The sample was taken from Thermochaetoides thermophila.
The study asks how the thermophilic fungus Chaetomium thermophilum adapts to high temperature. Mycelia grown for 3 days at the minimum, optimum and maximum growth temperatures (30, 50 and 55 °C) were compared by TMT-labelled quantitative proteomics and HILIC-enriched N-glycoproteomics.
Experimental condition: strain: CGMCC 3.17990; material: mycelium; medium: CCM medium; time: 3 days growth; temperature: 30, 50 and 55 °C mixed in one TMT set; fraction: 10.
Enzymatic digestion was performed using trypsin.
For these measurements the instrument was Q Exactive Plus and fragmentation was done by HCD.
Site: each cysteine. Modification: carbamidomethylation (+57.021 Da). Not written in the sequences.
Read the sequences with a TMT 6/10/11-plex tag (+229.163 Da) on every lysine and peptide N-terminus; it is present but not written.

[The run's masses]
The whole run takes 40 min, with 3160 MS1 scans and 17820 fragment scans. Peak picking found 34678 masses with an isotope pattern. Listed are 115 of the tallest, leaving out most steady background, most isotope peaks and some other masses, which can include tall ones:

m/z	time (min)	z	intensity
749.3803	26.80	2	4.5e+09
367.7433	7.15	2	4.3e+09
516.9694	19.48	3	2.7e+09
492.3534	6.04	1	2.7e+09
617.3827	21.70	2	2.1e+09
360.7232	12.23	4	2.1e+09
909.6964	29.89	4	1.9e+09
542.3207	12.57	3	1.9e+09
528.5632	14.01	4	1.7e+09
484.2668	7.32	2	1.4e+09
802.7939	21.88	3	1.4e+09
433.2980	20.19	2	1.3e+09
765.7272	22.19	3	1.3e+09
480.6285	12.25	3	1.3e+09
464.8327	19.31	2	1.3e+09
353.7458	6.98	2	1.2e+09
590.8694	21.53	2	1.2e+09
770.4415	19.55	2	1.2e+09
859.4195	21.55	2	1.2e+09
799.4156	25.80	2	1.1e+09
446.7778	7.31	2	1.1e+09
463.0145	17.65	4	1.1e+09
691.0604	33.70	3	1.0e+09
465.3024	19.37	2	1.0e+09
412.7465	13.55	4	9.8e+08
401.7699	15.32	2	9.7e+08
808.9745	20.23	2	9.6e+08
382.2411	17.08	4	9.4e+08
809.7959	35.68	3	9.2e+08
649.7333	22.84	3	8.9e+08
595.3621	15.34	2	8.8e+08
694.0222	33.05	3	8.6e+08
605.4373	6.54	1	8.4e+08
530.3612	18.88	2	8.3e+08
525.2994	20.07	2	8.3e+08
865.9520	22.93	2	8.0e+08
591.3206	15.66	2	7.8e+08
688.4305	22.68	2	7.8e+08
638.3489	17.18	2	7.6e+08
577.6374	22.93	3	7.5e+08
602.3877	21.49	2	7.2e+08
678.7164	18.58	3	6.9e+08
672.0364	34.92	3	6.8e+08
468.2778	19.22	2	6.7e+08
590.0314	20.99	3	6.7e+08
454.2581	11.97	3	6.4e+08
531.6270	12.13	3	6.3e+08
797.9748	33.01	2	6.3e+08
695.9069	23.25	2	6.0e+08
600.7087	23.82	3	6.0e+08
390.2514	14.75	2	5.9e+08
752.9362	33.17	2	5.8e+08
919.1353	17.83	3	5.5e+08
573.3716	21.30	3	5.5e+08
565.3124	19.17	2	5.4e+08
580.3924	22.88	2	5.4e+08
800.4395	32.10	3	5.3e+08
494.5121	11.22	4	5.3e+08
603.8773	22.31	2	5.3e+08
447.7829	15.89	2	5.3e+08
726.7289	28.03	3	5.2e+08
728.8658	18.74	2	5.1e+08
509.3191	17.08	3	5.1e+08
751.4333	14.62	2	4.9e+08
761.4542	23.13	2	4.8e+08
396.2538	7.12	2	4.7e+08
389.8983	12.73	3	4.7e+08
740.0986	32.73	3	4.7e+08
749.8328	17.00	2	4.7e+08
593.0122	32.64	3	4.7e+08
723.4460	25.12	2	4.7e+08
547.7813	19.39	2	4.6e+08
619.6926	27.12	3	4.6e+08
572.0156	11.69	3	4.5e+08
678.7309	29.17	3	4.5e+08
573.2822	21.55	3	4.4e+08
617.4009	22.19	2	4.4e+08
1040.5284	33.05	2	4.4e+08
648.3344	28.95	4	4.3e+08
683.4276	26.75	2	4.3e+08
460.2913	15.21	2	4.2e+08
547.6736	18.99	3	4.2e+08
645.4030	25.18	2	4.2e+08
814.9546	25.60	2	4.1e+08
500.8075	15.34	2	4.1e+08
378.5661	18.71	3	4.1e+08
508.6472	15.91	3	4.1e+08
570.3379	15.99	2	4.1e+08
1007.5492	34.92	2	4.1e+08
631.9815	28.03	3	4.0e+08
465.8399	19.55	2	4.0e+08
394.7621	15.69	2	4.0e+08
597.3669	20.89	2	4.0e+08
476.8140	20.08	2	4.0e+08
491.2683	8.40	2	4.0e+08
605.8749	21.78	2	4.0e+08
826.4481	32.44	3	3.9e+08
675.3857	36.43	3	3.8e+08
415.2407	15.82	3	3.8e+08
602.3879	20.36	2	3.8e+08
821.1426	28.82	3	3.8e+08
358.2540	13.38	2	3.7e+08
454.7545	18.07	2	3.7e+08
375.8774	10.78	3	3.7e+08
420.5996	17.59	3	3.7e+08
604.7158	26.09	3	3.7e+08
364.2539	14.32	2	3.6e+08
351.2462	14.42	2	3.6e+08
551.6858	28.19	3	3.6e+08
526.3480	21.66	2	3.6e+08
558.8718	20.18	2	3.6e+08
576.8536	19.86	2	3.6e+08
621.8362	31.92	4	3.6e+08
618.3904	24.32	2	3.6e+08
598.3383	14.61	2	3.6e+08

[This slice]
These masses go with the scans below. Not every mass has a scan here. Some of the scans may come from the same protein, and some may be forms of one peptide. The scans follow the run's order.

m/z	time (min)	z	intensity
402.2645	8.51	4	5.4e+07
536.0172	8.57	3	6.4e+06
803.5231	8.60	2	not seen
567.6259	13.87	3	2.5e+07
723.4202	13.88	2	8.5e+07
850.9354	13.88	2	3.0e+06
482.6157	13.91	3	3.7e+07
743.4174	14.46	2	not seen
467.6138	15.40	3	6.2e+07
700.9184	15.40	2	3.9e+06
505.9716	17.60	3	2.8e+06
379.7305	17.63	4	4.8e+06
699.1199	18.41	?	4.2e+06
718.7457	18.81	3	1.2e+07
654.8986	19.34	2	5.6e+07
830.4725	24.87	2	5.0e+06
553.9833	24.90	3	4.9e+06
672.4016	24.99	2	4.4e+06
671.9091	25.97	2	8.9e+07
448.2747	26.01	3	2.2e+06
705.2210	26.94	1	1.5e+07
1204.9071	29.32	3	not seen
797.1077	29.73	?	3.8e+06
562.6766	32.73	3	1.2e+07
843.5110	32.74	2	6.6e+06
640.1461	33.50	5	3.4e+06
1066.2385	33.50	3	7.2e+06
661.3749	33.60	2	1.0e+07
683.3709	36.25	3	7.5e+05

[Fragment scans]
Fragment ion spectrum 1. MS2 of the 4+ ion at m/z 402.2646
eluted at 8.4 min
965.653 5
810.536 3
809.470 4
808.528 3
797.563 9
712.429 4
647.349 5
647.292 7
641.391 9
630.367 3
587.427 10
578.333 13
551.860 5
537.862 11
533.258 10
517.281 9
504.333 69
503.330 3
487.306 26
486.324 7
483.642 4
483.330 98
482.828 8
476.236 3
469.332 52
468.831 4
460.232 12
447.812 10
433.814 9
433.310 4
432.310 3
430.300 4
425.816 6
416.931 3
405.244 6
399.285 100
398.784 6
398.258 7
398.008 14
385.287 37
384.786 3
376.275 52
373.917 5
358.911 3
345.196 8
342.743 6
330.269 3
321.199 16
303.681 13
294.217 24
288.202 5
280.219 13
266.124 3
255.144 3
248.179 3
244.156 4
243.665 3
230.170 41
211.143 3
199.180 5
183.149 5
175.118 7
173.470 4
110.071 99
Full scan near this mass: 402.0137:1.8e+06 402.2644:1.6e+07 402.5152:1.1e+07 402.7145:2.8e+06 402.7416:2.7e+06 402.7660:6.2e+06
Proposed peptide: KPIPAHQK
Confidence: very strong, 99%
Next best: none
Identified fragments:
ion	m/z
immonium H	110.071
int. PI-CO	183.149
int. PI	211.143
intact tag	230.170
y2-NH3++	244.156
int. HQ	266.124
b1++	294.217
y3++	321.199
b2++	342.743
y1	376.275
p-NH3++++	398.008
p-NH3++++ iso1	398.258
b3++	399.285
y5++	405.244
b4++	447.812
b5++	483.330
y2-H2O	486.324
y2-NH3	487.306
y2	504.333
b6++	551.860
b1	587.427
y3	641.391
y4	712.429
b3	797.563
b5	965.653

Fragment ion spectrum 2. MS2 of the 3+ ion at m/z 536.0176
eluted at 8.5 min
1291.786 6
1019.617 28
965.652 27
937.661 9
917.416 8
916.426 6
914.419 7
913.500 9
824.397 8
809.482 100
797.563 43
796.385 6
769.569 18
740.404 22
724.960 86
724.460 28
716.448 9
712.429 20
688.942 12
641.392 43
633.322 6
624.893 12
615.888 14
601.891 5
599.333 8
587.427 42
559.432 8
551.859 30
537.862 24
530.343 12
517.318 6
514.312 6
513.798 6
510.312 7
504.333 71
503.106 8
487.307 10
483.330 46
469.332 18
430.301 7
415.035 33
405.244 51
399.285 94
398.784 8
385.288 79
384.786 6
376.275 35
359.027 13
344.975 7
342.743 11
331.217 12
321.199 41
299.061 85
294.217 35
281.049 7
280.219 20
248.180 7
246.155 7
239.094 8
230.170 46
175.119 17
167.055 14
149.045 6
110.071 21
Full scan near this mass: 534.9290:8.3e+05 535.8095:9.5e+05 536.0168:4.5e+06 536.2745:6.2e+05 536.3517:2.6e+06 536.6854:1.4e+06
Same neutral mass as scan 1, at another charge and at about the same time. Shared peaks include scan 1's b5++, b6++, y1, y2, y3, y3++, y4 and y5++.
Proposed peptide: KPIPAHQK
Confidence: very strong, 99%
Next best: none
Identified fragments:
ion	m/z
immonium H	110.071
intact tag	230.170
b1++	294.217
y3++	321.199
b2++	342.743
y1	376.275
b3++	399.285
y5++	405.244
b5++	483.330
y2-NH3	487.307
y2	504.333
y7++	510.312
p-NH3+++	530.343
b6++	551.859
a1	559.432
b1	587.427
b7++	615.888
y3	641.392
y4	712.429
a3	769.569
b3	797.563
y5	809.482
a5	937.661
b5	965.652
y7	1019.617

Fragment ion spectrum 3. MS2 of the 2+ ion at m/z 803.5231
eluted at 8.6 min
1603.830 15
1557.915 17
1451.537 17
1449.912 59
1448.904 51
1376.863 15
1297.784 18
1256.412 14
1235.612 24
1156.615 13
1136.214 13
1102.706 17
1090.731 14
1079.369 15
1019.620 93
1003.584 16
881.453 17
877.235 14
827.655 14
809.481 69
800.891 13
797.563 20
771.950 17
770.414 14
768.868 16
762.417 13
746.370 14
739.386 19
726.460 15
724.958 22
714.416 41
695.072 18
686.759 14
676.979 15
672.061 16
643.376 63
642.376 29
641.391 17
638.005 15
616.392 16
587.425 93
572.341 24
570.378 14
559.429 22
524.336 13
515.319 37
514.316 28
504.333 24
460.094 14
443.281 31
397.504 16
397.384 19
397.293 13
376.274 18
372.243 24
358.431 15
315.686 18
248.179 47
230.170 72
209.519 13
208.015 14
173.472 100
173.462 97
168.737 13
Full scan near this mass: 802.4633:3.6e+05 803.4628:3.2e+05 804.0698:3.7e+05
Same neutral mass as scan 2, in a different charge state and at about the same time. Shared peaks include that scan's b1, b3, y1, y2, y3, y5 and y7.
Proposed peptide: KPIPAHQK
Confidence: strong, 95%
Next best: none
Identified fragments:
ion	m/z
intact tag	230.170
y1	376.274
y2	504.333
a1	559.429
b1	587.425
y3	641.391
b3	797.563
y5	809.481
y7	1019.620
b6	1102.706

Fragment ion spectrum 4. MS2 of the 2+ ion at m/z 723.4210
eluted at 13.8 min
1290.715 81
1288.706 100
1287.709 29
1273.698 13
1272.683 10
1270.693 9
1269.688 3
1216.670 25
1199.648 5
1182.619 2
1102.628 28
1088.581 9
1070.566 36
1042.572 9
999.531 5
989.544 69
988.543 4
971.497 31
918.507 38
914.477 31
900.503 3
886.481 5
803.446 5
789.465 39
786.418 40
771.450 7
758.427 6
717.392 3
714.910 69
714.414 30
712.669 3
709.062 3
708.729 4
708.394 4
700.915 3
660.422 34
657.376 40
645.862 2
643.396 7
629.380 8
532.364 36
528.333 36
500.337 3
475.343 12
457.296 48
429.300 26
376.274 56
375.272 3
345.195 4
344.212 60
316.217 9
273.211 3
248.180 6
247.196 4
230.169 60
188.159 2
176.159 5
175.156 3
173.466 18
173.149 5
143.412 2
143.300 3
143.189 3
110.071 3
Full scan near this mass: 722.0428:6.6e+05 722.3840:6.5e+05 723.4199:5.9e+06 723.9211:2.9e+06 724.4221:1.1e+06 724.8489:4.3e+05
Proposed peptide: NIAEEQGVK
Confidence: very strong, 99%
Next best: none
Identified fragments:
ion	m/z
intact tag	230.169
a1	316.217
b1	344.212
y1	376.274
a2	429.300
b2	457.296
y2	475.343
a3	500.337
b3	528.333
y3	532.364
a4	629.380
y4-NH3	643.396
b4	657.376
y4	660.422
p-H2O++	714.414
p-NH3++	714.910
a5	758.427
y5-H2O	771.450
b5	786.418
y5	789.465
a6	886.481
y6-H2O	900.503
b6	914.477
y6	918.507
b7	971.497
y7	989.544
a8	1042.572
b8	1070.566
y8	1102.628

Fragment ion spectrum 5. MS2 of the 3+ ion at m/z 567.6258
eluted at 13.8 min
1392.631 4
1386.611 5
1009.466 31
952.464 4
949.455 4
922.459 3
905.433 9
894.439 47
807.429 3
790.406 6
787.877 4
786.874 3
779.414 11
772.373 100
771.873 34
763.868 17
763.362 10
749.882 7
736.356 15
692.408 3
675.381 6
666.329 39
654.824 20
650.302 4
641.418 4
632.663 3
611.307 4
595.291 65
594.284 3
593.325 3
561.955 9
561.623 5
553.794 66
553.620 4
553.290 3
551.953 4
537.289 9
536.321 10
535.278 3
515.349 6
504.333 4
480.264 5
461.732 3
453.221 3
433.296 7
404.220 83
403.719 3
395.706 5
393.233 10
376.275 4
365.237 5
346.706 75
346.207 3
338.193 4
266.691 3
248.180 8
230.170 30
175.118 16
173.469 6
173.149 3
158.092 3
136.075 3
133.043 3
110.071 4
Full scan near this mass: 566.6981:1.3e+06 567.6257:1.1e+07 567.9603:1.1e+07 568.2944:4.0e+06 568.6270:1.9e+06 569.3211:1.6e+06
Proposed peptide: YSDALDDCKR
Confidence: very strong, 99%
Next best: none
Identified fragments:
ion	m/z
immonium C(cam)	133.043
immonium Y	136.075
y1-NH3	158.092
y1	175.118
intact tag	230.170
y2++	266.691
y3-NH3++	338.193
y3++	346.706
a1	365.237
b1	393.233
y4-NH3++	395.706
y4++	404.220
y5-NH3++	453.221
y5++	461.732
b2	480.264
y2-NH3	515.349
y7++	553.794
p-H2O+++	561.623
p-NH3+++	561.955
b3	595.291
y8++	611.307
y9++	654.824
b4	666.329
y3-NH3	675.381
y3	692.408
b5	779.414
y4-NH3	790.406
y4	807.429
b6	894.439
y5-NH3	905.433
y5	922.459
b7	1009.466

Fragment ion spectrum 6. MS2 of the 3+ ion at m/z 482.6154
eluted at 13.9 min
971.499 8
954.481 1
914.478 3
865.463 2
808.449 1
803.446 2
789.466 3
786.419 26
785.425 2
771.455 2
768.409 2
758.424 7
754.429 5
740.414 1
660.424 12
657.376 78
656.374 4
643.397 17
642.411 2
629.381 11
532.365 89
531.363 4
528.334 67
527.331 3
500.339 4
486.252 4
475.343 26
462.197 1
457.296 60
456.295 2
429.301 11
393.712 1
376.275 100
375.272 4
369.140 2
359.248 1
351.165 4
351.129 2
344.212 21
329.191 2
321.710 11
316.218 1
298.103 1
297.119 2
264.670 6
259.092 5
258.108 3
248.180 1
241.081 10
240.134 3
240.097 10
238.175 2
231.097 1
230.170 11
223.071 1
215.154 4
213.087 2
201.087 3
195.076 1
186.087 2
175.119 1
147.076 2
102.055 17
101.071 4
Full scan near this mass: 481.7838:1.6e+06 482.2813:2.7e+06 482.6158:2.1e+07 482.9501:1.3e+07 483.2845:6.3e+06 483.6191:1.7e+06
The same neutral mass as scan 4, at another charge and at about the same time. Shared peaks include scan 4's b5, b6, b7, y1, y2, y3, y4 and y5.
Proposed peptide: NIAEEQGVK
Confidence: very strong, 99%
Next best: none
Identified fragments:
ion	m/z
immonium Q	101.071
immonium E	102.055
int. QG	186.087
int. AE	201.087
intact tag	230.170
int. EE-CO	231.097
y2++	238.175
int. EQ-H2O	240.097
int. EE-H2O	241.081
int. EQ	258.108
int. EE	259.092
a1	316.218
b1	344.212
y1-NH3	359.248
y1	376.275
a2	429.301
b2	457.296
y2	475.343
a3	500.339
b3	528.334
y3	532.365
a4	629.381
y4-H2O	642.411
y4-NH3	643.397
b4	657.376
y4	660.424
a5	758.424
b5-H2O	768.409
y5-H2O	771.455
b5	786.419
y5	789.466
b6	914.478
b7-NH3	954.481
b7	971.499

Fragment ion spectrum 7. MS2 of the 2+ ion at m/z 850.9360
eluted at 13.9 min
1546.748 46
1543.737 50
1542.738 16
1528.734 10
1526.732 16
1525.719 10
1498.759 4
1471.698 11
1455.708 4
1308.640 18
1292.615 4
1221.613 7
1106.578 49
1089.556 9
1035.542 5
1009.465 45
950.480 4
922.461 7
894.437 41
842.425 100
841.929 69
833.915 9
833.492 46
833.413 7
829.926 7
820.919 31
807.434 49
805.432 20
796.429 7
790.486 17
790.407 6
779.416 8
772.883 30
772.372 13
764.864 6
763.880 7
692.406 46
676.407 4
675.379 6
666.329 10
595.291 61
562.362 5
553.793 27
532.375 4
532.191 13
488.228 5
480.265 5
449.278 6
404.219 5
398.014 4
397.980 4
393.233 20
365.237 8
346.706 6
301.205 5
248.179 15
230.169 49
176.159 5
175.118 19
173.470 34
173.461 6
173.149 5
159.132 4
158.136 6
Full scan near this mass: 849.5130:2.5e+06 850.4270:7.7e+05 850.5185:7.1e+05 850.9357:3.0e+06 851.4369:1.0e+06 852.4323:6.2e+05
The same neutral mass as scan 5, at another charge and at about the same time. Recurring here: that scan's b5, b6, b7, y1, y3, y4, y5 and y7++.
Proposed peptide: YSDALDDCKR
Confidence: very strong, 99%
Next best: none
Identified fragments:
ion	m/z
y1	175.118
intact tag	230.169
a1	365.237
b1	393.233
b2	480.265
y2	532.375
y7++	553.793
b3	595.291
b4	666.329
y3-NH3	675.379
y3	692.406
b9++	763.880
b5	779.416
y4-NH3	790.407
y4	807.434
p-H2O++	841.929
p-NH3++	842.425
b6	894.437
y5	922.461
b7	1009.465
y6	1035.542
y7-NH3	1089.556
y7	1106.578
y8	1221.613
y9	1308.640

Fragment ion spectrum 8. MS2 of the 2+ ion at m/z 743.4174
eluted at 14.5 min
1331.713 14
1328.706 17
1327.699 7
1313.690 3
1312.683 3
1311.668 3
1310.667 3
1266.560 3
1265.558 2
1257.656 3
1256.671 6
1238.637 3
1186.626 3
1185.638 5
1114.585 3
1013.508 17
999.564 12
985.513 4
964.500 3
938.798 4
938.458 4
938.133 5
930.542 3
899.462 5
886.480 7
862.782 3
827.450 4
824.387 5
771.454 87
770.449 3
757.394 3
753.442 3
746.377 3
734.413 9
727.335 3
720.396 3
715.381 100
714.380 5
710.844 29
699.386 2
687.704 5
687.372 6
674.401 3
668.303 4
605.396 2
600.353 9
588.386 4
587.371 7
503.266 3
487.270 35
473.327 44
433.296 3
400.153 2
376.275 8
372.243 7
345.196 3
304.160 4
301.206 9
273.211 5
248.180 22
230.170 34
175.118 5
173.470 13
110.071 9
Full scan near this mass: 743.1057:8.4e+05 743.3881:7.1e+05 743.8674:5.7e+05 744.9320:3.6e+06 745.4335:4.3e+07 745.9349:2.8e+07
Proposed peptide: AADLDPSNPK
Confidence: very strong, 99%
Next best: none
Identified fragments:
ion	m/z
intact tag	230.170
a1	273.211
b1	301.206
b2	372.243
y1	376.275
y2	473.327
b3	487.270
y3	587.371
b4	600.353
y4	674.401
b5	715.381
p-H2O++	734.413
y5-H2O	753.442
y5	771.454
y6	886.480
b7	899.462
a8	985.513
y7	999.564
b8	1013.508
y8	1114.585
y9	1185.638

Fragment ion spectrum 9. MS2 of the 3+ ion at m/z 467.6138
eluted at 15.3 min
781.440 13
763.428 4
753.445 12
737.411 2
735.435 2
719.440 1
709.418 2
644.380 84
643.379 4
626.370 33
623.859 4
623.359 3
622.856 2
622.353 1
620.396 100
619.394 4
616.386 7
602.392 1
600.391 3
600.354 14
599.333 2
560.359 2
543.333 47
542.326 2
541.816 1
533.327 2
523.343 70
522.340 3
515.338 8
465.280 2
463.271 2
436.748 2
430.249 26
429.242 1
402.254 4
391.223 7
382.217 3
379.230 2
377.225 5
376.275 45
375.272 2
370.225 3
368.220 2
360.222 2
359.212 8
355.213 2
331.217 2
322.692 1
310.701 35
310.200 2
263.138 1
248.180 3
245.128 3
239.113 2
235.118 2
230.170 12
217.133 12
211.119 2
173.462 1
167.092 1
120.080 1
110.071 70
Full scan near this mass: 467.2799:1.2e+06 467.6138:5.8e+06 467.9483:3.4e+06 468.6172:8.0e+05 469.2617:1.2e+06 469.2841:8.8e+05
Proposed peptide: EAITHPFK
Confidence: very strong, 99%
Next best: none
Identified fragments:
ion	m/z
immonium H	110.071
immonium F	120.080
int. TH-CO	211.119
int. PF-CO	217.133
intact tag	230.170
int. HP	235.118
int. TH	239.113
int. PF	245.128
y3++	310.701
a1	331.217
b1	359.212
y1	376.275
y4++	379.230
b5-H2O++	382.217
b5++	391.223
a2	402.254
b2	430.249
a3	515.338
y2	523.343
b3	543.333
a4	616.386
y3	620.396
b4-H2O	626.370
b4	644.380
a5	753.445
b5-H2O	763.428
b5	781.440

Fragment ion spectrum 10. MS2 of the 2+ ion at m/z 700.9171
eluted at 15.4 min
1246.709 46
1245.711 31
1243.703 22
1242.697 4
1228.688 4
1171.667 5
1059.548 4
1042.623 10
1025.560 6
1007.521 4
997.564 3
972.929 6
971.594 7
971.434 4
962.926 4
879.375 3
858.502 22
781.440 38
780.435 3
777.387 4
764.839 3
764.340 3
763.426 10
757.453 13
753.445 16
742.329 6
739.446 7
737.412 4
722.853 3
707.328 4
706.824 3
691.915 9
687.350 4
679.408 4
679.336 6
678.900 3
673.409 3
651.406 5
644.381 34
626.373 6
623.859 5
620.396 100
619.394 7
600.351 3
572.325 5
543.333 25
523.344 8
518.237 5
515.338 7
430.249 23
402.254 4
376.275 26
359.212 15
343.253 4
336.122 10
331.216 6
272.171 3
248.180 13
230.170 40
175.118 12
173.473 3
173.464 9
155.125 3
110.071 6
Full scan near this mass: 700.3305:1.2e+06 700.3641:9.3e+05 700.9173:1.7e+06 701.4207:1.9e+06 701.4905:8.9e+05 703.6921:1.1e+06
The same neutral mass as scan 9, in a different charge state and at about the same time. Recurring here: scan 9's b1, b2, b3, b4, b5, y1, y2 and y3.
Proposed peptide: EAITHPFK
Confidence: very strong, 99%
Next best: none
Identified fragments:
ion	m/z
immonium H	110.071
intact tag	230.170
a1	331.216
b1	359.212
y1	376.275
a2	402.254
b2	430.249
a3	515.338
y2	523.344
b3	543.333
y3	620.396
b4-H2O	626.373
b4	644.381
p-H2O++	691.915
y4-H2O	739.446
a5	753.445
y4	757.453
b5-H2O	763.426
b5	781.440
y5	858.502
y6	971.594
a7	997.564
b7	1025.560
y7	1042.623

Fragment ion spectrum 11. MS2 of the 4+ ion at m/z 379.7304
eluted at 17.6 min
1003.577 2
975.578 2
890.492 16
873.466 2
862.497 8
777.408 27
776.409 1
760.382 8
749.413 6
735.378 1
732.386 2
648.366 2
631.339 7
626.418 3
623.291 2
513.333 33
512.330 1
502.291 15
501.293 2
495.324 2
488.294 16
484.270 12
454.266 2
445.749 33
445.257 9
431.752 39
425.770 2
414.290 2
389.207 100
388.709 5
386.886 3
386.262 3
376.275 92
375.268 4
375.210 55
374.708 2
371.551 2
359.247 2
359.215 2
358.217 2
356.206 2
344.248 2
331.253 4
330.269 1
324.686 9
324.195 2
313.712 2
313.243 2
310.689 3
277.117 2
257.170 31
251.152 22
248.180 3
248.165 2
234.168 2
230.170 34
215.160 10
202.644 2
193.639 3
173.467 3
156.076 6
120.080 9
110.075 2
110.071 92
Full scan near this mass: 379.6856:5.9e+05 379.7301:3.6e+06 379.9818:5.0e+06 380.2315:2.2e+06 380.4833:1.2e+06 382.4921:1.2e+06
Proposed peptide: RDFELLHK
Confidence: very strong, 99%
Next best: none
Identified fragments:
ion	m/z
immonium H	110.071
immonium F	120.080
b1++	193.639
intact tag	230.170
b2++	251.152
y2++	257.170
int. FE	277.117
y3++	313.712
b3++	324.686
y1-NH3	359.247
y1	376.275
b4++	389.207
y5-H2O++	425.770
b5++	445.749
b2-NH3	484.270
y2-H2O	495.324
b2	501.293
b6++	502.291
y2	513.333
y3	626.418
b3-NH3	631.339
b3	648.366
a4	749.413
b4-NH3	760.382
b4	777.408
a5	862.497
b5-NH3	873.466
b5	890.492
a6	975.578
b6	1003.577

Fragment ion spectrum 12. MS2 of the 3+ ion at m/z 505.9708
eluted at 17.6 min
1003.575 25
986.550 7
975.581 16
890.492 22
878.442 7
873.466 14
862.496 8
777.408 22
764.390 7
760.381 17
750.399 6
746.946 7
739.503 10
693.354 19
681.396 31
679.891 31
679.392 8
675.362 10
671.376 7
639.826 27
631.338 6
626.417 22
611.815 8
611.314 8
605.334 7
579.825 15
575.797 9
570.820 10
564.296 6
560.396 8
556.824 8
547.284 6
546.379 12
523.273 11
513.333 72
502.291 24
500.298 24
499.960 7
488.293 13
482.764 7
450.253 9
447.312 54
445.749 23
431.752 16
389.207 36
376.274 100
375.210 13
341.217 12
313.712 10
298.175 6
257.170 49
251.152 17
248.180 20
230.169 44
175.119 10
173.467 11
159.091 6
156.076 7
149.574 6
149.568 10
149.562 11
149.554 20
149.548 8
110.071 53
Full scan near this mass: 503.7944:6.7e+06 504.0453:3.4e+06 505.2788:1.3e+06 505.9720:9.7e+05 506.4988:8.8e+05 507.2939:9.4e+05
Same neutral mass as scan 11, in a different charge state and at about the same time. Shared peaks include that scan's b5++, b6, b6++, y1, y2, y2++, y3 and y3++.
Proposed peptide: RDFELLHK
Confidence: very strong, 99%
Next best: none
Identified fragments:
ion	m/z
immonium H	110.071
intact tag	230.169
b2++	251.152
y2++	257.170
y3++	313.712
y1	376.274
b4++	389.207
b5++	445.749
p-NH3+++	500.298
b6++	502.291
y2	513.333
b7++	570.820
y3	626.417
b3-NH3	631.338
y4	739.503
b4-NH3	760.381
b4	777.408
a5	862.496
b5-NH3	873.466
b5	890.492
a6	975.581
b6-NH3	986.550
b6	1003.575

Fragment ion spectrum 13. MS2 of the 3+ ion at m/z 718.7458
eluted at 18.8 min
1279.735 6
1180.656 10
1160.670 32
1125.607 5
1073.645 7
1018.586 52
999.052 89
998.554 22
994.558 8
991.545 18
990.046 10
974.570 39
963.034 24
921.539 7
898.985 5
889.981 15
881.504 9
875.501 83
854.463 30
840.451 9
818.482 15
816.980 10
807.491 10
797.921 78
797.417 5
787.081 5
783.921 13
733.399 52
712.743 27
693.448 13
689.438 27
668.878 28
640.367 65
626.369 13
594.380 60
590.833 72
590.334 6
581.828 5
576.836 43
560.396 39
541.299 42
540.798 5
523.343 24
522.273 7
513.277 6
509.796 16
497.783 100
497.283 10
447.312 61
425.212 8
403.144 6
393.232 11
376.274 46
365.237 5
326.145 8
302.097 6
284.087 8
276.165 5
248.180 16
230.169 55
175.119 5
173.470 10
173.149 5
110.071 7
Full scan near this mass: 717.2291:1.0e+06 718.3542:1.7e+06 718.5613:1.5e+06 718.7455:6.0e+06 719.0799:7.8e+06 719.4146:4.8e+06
Proposed peptide: YEKDSVVGEEIAK
Confidence: very strong, 99%
Next best: none
Identified fragments:
ion	m/z
intact tag	230.169
a1	365.237
y1	376.274
b1	393.232
y2	447.312
b4++	497.783
b2	522.273
b5++	541.299
y3	560.396
b6-H2O++	581.828
b6++	590.833
b7++	640.367
b8++	668.878
y4	689.438
p-H2O+++	712.743
b9++	733.399
b10++	797.921
y11++	816.980
y5	818.482
b11++	854.463
y6	875.501
y12++	881.504
b12++	889.981
y7	974.570
b4	994.558
y8	1073.645
y9	1160.670
b6	1180.656
b7	1279.735

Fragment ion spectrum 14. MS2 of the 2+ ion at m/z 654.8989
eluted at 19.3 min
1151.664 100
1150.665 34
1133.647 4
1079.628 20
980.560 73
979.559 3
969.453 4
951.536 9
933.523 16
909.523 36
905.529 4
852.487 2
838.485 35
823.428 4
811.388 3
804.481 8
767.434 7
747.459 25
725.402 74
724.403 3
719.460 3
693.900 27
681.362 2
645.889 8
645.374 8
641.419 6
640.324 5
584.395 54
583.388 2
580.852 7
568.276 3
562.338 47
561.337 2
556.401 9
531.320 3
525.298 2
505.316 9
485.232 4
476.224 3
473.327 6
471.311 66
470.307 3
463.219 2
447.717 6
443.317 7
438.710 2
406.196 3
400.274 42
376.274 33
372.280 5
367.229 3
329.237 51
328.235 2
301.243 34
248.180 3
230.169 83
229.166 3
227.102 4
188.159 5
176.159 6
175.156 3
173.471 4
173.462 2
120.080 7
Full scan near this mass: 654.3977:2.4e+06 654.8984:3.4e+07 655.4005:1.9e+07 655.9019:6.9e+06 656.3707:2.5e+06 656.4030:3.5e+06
Proposed peptide: VAAIYGEK
Confidence: very strong, 99%
Next best: none
Identified fragments:
ion	m/z
intact tag	230.169
a1	301.243
b1	329.237
a2	372.280
y1	376.274
b2	400.274
a3	443.317
int. IYGE	463.219
b3	471.311
y2	505.316
a4	556.401
y3	562.338
b4	584.395
p-H2O++	645.889
a5	719.460
y4	725.402
b5	747.459
b6	804.481
y5	838.485
a7	905.529
y6	909.523
b7	933.523
y7	980.560

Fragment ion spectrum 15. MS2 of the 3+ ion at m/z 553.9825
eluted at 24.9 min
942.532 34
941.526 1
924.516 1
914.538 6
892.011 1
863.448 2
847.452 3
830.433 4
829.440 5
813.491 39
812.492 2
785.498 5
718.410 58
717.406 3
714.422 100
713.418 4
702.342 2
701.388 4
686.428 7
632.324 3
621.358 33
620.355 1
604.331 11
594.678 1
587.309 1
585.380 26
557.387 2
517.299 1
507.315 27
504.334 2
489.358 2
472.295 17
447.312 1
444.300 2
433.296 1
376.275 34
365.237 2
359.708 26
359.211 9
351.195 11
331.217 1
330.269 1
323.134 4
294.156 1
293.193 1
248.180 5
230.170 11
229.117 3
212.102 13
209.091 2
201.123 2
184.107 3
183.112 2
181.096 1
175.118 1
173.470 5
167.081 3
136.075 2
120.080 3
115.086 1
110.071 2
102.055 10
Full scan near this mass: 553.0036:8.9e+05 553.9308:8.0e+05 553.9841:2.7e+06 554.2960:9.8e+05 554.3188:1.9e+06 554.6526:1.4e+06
Proposed peptide: ELLEVEPNMK
Confidence: very strong, 99%
Next best: none
Identified fragments:
ion	m/z
immonium E	102.055
int. PN-CO	184.107
int. EV-CO	201.123
int. PN	212.102
int. EV	229.117
intact tag	230.170
a1	331.217
y4-NH3++	351.195
b1	359.211
y4++	359.708
y1	376.275
a2	444.300
b2	472.295
y2	507.315
a3	557.387
b3	585.380
y3-NH3	604.331
y3	621.358
a4	686.428
y4-NH3	701.388
b4	714.422
y4	718.410
a5	785.498
b5	813.491
y5-H2O	829.440
y5-NH3	830.433
y5	847.452
a6	914.538
b6-H2O	924.516
b6	942.532

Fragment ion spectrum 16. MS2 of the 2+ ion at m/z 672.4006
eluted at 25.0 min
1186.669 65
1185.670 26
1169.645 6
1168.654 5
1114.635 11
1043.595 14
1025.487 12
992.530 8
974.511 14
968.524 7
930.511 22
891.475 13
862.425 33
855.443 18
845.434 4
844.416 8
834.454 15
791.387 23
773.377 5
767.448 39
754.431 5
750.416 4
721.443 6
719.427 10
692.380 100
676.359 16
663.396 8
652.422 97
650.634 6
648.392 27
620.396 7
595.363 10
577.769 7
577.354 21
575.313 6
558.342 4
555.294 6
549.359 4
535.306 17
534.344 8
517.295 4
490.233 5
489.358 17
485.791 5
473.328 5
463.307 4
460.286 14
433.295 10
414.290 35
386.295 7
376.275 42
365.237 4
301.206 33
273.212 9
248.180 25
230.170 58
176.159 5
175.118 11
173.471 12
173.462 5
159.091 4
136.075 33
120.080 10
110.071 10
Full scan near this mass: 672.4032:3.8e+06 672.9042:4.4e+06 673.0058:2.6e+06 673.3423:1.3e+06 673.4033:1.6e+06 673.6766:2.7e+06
Proposed peptide: ALYN[Deamidated]YLK
Confidence: very strong, 99%
Next best: none
Identified fragments:
ion	m/z
immonium Y	136.075
intact tag	230.170
a1	273.212
b1	301.206
y1	376.275
a2	386.295
b2	414.290
y2	489.358
a3	549.359
b3	577.354
y3	652.422
p-H2O++	663.396
b4	692.380
y4-NH3	750.416
y4	767.448
b5	855.443
y5	930.511
b6	968.524
y6	1043.595

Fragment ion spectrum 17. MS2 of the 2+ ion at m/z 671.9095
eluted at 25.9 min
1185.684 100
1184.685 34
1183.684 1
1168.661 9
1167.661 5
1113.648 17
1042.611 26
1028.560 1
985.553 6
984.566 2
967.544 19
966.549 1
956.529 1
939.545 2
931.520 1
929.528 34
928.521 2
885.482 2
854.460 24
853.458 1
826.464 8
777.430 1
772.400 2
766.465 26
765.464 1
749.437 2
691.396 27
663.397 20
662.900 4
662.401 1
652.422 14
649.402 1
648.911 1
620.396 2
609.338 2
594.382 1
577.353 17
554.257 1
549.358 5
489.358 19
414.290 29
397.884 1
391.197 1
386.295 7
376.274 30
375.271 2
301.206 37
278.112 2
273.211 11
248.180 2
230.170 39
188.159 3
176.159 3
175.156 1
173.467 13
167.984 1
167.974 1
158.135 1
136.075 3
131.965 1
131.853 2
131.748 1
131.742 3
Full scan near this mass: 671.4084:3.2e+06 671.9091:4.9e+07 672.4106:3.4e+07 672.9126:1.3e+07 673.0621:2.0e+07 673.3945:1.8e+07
Against scan 16, the neutral mass is about 0.98 Da lighter. Shared peaks include scan 16's b1, b2, b3, y1, y2 and y3. Moved by the same mass: that scan's b4 to 691.396, b5 to 854.460, b6 to 967.544, y4 to 766.465, y5 to 929.528.
Proposed peptide: ALYNYLK
Confidence: very strong, 99%
Next best: none
Identified fragments:
ion	m/z
immonium Y	136.075
intact tag	230.170
a1	273.211
int. YN	278.112
b1	301.206
y1	376.274
a2	386.295
int. LYN	391.197
b2	414.290
y2	489.358
a3	549.358
int. LYNY	554.257
b3	577.353
y3	652.422
p-H2O++	662.900
p-NH3++	663.397
b4	691.396
y4-NH3	749.437
y4	766.465
a5	826.464
b5	854.460
y5	929.528
a6	939.545
b6	967.544
y6	1042.611

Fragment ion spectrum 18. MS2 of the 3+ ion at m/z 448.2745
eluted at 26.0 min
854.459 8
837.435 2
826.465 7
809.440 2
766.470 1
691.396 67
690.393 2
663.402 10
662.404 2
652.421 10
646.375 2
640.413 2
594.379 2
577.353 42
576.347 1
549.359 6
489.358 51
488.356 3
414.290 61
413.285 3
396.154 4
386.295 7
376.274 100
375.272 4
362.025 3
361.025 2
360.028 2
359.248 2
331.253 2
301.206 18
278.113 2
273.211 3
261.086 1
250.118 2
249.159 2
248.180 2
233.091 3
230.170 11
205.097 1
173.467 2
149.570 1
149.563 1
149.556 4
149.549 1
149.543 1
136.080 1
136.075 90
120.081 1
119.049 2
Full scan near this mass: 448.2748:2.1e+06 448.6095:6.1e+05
The same neutral mass as scan 17, in a different charge state and at about the same time. Recurring here: scan 17's b2, b3, b4, b5, y1, y2, y3 and y4.
Proposed peptide: ALYNYLK
Confidence: very strong, 99%
Next best: none
Identified fragments:
ion	m/z
immonium Y	136.075
intact tag	230.170
int. YN-CO	250.118
a1	273.211
int. YN	278.113
b1	301.206
y1-NH3	359.248
y1	376.274
a2	386.295
b2	414.290
y2	489.358
a3	549.359
b3	577.353
y3	652.421
a4	663.402
b4	691.396
y4	766.470
a5	826.465
b5-NH3	837.435
b5	854.459

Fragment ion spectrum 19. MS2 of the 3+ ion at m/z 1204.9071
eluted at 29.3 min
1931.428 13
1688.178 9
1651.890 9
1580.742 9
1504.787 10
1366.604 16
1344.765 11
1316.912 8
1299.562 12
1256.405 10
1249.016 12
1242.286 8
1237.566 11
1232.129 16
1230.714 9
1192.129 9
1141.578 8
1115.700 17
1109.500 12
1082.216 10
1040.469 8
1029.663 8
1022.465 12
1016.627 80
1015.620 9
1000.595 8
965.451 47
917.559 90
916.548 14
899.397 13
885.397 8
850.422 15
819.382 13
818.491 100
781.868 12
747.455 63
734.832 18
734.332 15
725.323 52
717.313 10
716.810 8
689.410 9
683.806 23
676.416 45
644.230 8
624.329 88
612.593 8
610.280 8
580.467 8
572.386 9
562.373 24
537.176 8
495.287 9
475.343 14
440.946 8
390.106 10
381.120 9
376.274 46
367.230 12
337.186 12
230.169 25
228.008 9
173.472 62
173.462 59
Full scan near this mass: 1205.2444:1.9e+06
Proposed peptide: HGAEPEDGSQETLGCYFCNDVVVAANSVK via the M+1 peak
Confidence: very strong, 99%
Next best: none
Identified fragments:
ion	m/z
intact tag	230.169
b1	367.230
y1	376.274
int. GCY	381.120
int. CND	390.106
y2	475.343
b3	495.287
int. FCND	537.176
y3	562.373
b10-H2O++	610.280
b4	624.329
y4	676.416
b11++	683.806
b12-H2O++	725.323
b12++	734.332
b12++ iso1	734.832
y5	747.455
b13-H2O++	781.868
y6	818.491
b14++	819.382
b6	850.422
b15++	899.397
y7	917.559
b7	965.451
y8	1016.627
b8	1022.465
b9	1109.500
y9	1115.700
y10	1230.714
b10	1237.566
b20++	1249.016
y11	1344.765
b11	1366.604
y12	1504.787
b13	1580.742

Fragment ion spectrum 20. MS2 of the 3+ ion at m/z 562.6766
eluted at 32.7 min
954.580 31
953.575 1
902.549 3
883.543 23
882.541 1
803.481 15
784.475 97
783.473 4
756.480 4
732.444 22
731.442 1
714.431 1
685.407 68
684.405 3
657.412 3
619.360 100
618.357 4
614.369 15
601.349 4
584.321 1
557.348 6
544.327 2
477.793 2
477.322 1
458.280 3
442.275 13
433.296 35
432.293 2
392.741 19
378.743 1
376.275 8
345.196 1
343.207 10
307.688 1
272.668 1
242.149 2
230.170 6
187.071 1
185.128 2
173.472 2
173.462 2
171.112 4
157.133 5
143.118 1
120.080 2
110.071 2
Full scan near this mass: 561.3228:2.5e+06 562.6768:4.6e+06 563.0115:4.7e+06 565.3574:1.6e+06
Proposed peptide: DLVGAVVAIGEGK
Confidence: very strong, 99%
Next best: none
Identified fragments:
ion	m/z
int. AV-CO	143.118
int. AI-CO	157.133
int. AV	171.112
int. AI	185.128
int. GE	187.071
intact tag	230.170
int. AIG	242.149
y3-H2O++	272.668
b1	345.196
y1	376.275
y2	433.296
b2	458.280
y3-H2O	544.327
b3	557.348
y4-H2O	601.349
b4	614.369
y4	619.360
a5	657.412
b5	685.407
y5-H2O	714.431
y5	732.444
a6	756.480
b6	784.475
y6	803.481
b7	883.543
y7	902.549
b8	954.580

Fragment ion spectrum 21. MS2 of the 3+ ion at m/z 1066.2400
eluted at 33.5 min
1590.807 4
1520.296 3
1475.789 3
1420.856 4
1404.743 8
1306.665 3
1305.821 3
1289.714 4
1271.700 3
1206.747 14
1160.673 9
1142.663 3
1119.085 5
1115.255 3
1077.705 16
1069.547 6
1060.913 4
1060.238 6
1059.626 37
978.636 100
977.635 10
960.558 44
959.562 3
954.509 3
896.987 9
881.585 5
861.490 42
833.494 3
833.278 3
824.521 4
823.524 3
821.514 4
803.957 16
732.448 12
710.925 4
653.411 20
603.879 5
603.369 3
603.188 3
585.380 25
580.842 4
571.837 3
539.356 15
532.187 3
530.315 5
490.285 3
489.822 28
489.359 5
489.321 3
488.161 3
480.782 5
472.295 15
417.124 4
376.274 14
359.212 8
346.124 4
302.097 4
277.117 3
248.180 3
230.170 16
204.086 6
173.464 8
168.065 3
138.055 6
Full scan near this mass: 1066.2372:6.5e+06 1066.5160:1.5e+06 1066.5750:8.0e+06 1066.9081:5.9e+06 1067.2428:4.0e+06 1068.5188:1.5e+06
Proposed peptide: ELIFEVVTEDADGEDVEVPYIKAR via the M+2 peak
Confidence: strong, 90%
Next best: none
Identified fragments:
ion	m/z
intact tag	230.170
int. DAD	302.097
int. TED	346.124
b1	359.212
int. DGED	417.124
b2	472.295
b3	585.380
b4	732.448
a5	833.494
b5	861.490
b6	960.558
b7	1059.626
b8-H2O	1142.663
b8	1160.673
b9-H2O	1271.700
b9	1289.714
b10	1404.743
b11	1475.789
b12	1590.807

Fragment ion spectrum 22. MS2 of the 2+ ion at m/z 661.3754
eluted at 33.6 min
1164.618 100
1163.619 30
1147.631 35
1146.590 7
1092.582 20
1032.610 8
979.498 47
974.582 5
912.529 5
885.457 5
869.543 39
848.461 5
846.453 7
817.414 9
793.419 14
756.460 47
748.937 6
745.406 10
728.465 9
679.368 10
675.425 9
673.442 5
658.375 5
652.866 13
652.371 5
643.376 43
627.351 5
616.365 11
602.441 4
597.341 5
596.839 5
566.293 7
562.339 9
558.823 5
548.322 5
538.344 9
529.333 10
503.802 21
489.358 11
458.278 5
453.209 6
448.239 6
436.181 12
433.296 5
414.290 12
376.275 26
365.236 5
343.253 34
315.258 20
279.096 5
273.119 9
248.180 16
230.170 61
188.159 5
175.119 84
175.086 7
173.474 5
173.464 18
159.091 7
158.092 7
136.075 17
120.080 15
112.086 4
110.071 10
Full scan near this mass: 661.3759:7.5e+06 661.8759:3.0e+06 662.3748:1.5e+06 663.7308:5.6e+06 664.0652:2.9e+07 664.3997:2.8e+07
Proposed peptide: LWNLLYDR
Confidence: very strong, 99%
Next best: none
Identified fragments:
ion	m/z
immonium R-NH3	112.086
immonium Y	136.075
y1-NH3	158.092
immonium W	159.091
y1	175.119
intact tag	230.170
y2-NH3	273.119
int. YD	279.096
a1	315.258
b1	343.253
y3-NH3	436.181
y3	453.209
b2	529.333
y4	566.293
b3	643.376
p-H2O++	652.371
p-NH3++	652.866
a4	728.465
b4	756.460
y6	793.419
b5	869.543
y7	979.498
b6	1032.610
b7	1147.631

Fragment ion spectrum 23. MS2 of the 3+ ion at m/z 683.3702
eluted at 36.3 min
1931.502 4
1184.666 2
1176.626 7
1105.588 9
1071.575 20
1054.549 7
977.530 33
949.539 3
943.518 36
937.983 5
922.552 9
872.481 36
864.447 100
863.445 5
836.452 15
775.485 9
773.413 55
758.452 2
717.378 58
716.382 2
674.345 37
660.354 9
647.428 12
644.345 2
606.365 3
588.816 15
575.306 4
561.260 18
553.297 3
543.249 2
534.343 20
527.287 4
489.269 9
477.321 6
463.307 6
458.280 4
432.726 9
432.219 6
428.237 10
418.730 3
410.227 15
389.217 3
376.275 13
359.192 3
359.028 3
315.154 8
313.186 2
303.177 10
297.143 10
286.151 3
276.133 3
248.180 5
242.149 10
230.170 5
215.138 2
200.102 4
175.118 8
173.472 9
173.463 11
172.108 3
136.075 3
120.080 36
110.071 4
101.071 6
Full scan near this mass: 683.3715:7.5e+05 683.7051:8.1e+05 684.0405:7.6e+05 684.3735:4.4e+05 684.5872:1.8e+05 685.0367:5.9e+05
Proposed peptide: LDMAGFLQAVVLEEQR
Confidence: very strong, 99%
Next best: none
Identified fragments:
ion	m/z
immonium Q	101.071
immonium F	120.080
int. QA-CO	172.108
y1	175.118
int. QA	200.102
intact tag	230.170
int. LQ	242.149
int. AGF	276.133
y2-NH3	286.151
y2	303.177
int. LQA	313.186
int. FLQ	389.217
y3	432.219
b2	458.280
y9-H2O++	527.287
y4-H2O	543.249
y4	561.260
b4	660.354
y5	674.345
b5	717.378
y6	773.413
a6	836.452
b6	864.447
y7	872.481
y8	943.518
a7	949.539
b7	977.530
y9-NH3	1054.549
y9	1071.575
b8	1105.588
b9	1176.626
y10	1184.666

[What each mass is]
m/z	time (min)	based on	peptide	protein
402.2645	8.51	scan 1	KPIPAHQK	peptidylprolyl isomerase (G0S447)
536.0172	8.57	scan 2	KPIPAHQK	peptidylprolyl isomerase (G0S447)
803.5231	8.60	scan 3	KPIPAHQK	peptidylprolyl isomerase (G0S447)
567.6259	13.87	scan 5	YSDALDDCKR	J domain-containing protein (G0SHI5)
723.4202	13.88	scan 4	NIAEEQGVK	peptidylprolyl isomerase (G0S447)
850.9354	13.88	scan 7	YSDALDDCKR	J domain-containing protein (G0SHI5)
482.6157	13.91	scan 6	NIAEEQGVK	peptidylprolyl isomerase (G0S447)
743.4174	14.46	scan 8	AADLDPSNPK	J domain-containing protein (G0SHI5)
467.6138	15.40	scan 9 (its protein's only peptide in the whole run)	EAITHPFK	Integral membrane protein (G0SFL8) (rests on one peptide)
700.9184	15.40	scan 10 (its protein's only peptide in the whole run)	EAITHPFK	Integral membrane protein (G0SFL8) (rests on one peptide)
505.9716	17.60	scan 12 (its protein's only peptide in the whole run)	RDFELLHK	Ubiquitin-like modifier-activating enzyme ATG7 (G0SDM2) (rests on one peptide)
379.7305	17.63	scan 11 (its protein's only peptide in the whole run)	RDFELLHK	Ubiquitin-like modifier-activating enzyme ATG7 (G0SDM2) (rests on one peptide)
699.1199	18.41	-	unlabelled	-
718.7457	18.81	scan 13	YEKDSVVGEEIAK	Glutamate--cysteine ligase (G0SDN3)
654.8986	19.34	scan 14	VAAIYGEK	Uncharacterized protein (G0S0U0)
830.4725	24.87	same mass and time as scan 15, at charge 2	ELLEVEPNMK	Glutamate--cysteine ligase (G0SDN3)
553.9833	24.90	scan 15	ELLEVEPNMK	Glutamate--cysteine ligase (G0SDN3)
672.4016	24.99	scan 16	ALYN[Deamidated]YLK	Uncharacterized protein (G0S0U0)
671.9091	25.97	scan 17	ALYNYLK	Uncharacterized protein (G0S0U0)
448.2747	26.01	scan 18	ALYNYLK	Uncharacterized protein (G0S0U0)
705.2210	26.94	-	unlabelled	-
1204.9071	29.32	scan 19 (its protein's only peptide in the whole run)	HGAEPEDGSQETLGCYFCNDVVVAANSVK via the M+1 peak	Ubiquitin-like modifier-activating enzyme ATG7 (G0SDM2) (rests on one peptide)
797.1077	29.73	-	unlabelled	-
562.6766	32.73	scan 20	DLVGAVVAIGEGK	Glutamate--cysteine ligase (G0SDN3)
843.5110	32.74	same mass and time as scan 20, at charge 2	DLVGAVVAIGEGK	Glutamate--cysteine ligase (G0SDN3)
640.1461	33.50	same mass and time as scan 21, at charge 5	ELIFEVVTEDADGEDVEVPYIKAR via the M+2 peak	peptidylprolyl isomerase (G0S447)
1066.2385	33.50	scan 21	ELIFEVVTEDADGEDVEVPYIKAR via the M+2 peak	peptidylprolyl isomerase (G0S447)
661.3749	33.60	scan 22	LWNLLYDR	Uncharacterized protein (G0S0U0)
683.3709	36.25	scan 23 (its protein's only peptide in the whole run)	LDMAGFLQAVVLEEQR	HECT-type E3 ubiquitin transferase (G0SAP1) (rests on one peptide)

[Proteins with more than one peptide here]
- Scans 1, 2, 3, 4, 6 and 21: 3 peptides of peptidylprolyl isomerase (CTHT_0030680, G0S447, Chaetomium thermophilum). These scans cover residues 488-496 and 1148-1179 of its 1181 residues.
- Scans 5, 7 and 8: 2 peptides of J domain-containing protein (CTHT_0070140, G0SHI5, Chaetomium thermophilum). These scans cover residues 435-454 of its 877 residues.
- Scans 11, 12 and 19: 2 peptides of Ubiquitin-like modifier-activating enzyme ATG7 (CTHT_0052280, G0SDM2, Chaetomium thermophilum). These scans cover residues 460-467 and 514-542 of its 699 residues.
- Scans 13, 15 and 20: 3 peptides of Glutamate--cysteine ligase (CTHT_0052390, G0SDN3, Chaetomium thermophilum). These scans cover residues 154-163 and 677-702 of its 723 residues.
- Scans 14, 16, 17, 18 and 22: 3 peptides of Uncharacterized protein (CTHT_0011220, G0S0U0, Chaetomium thermophilum). These scans cover residues 83-90, 171-177 and 337-344 of its 461 residues.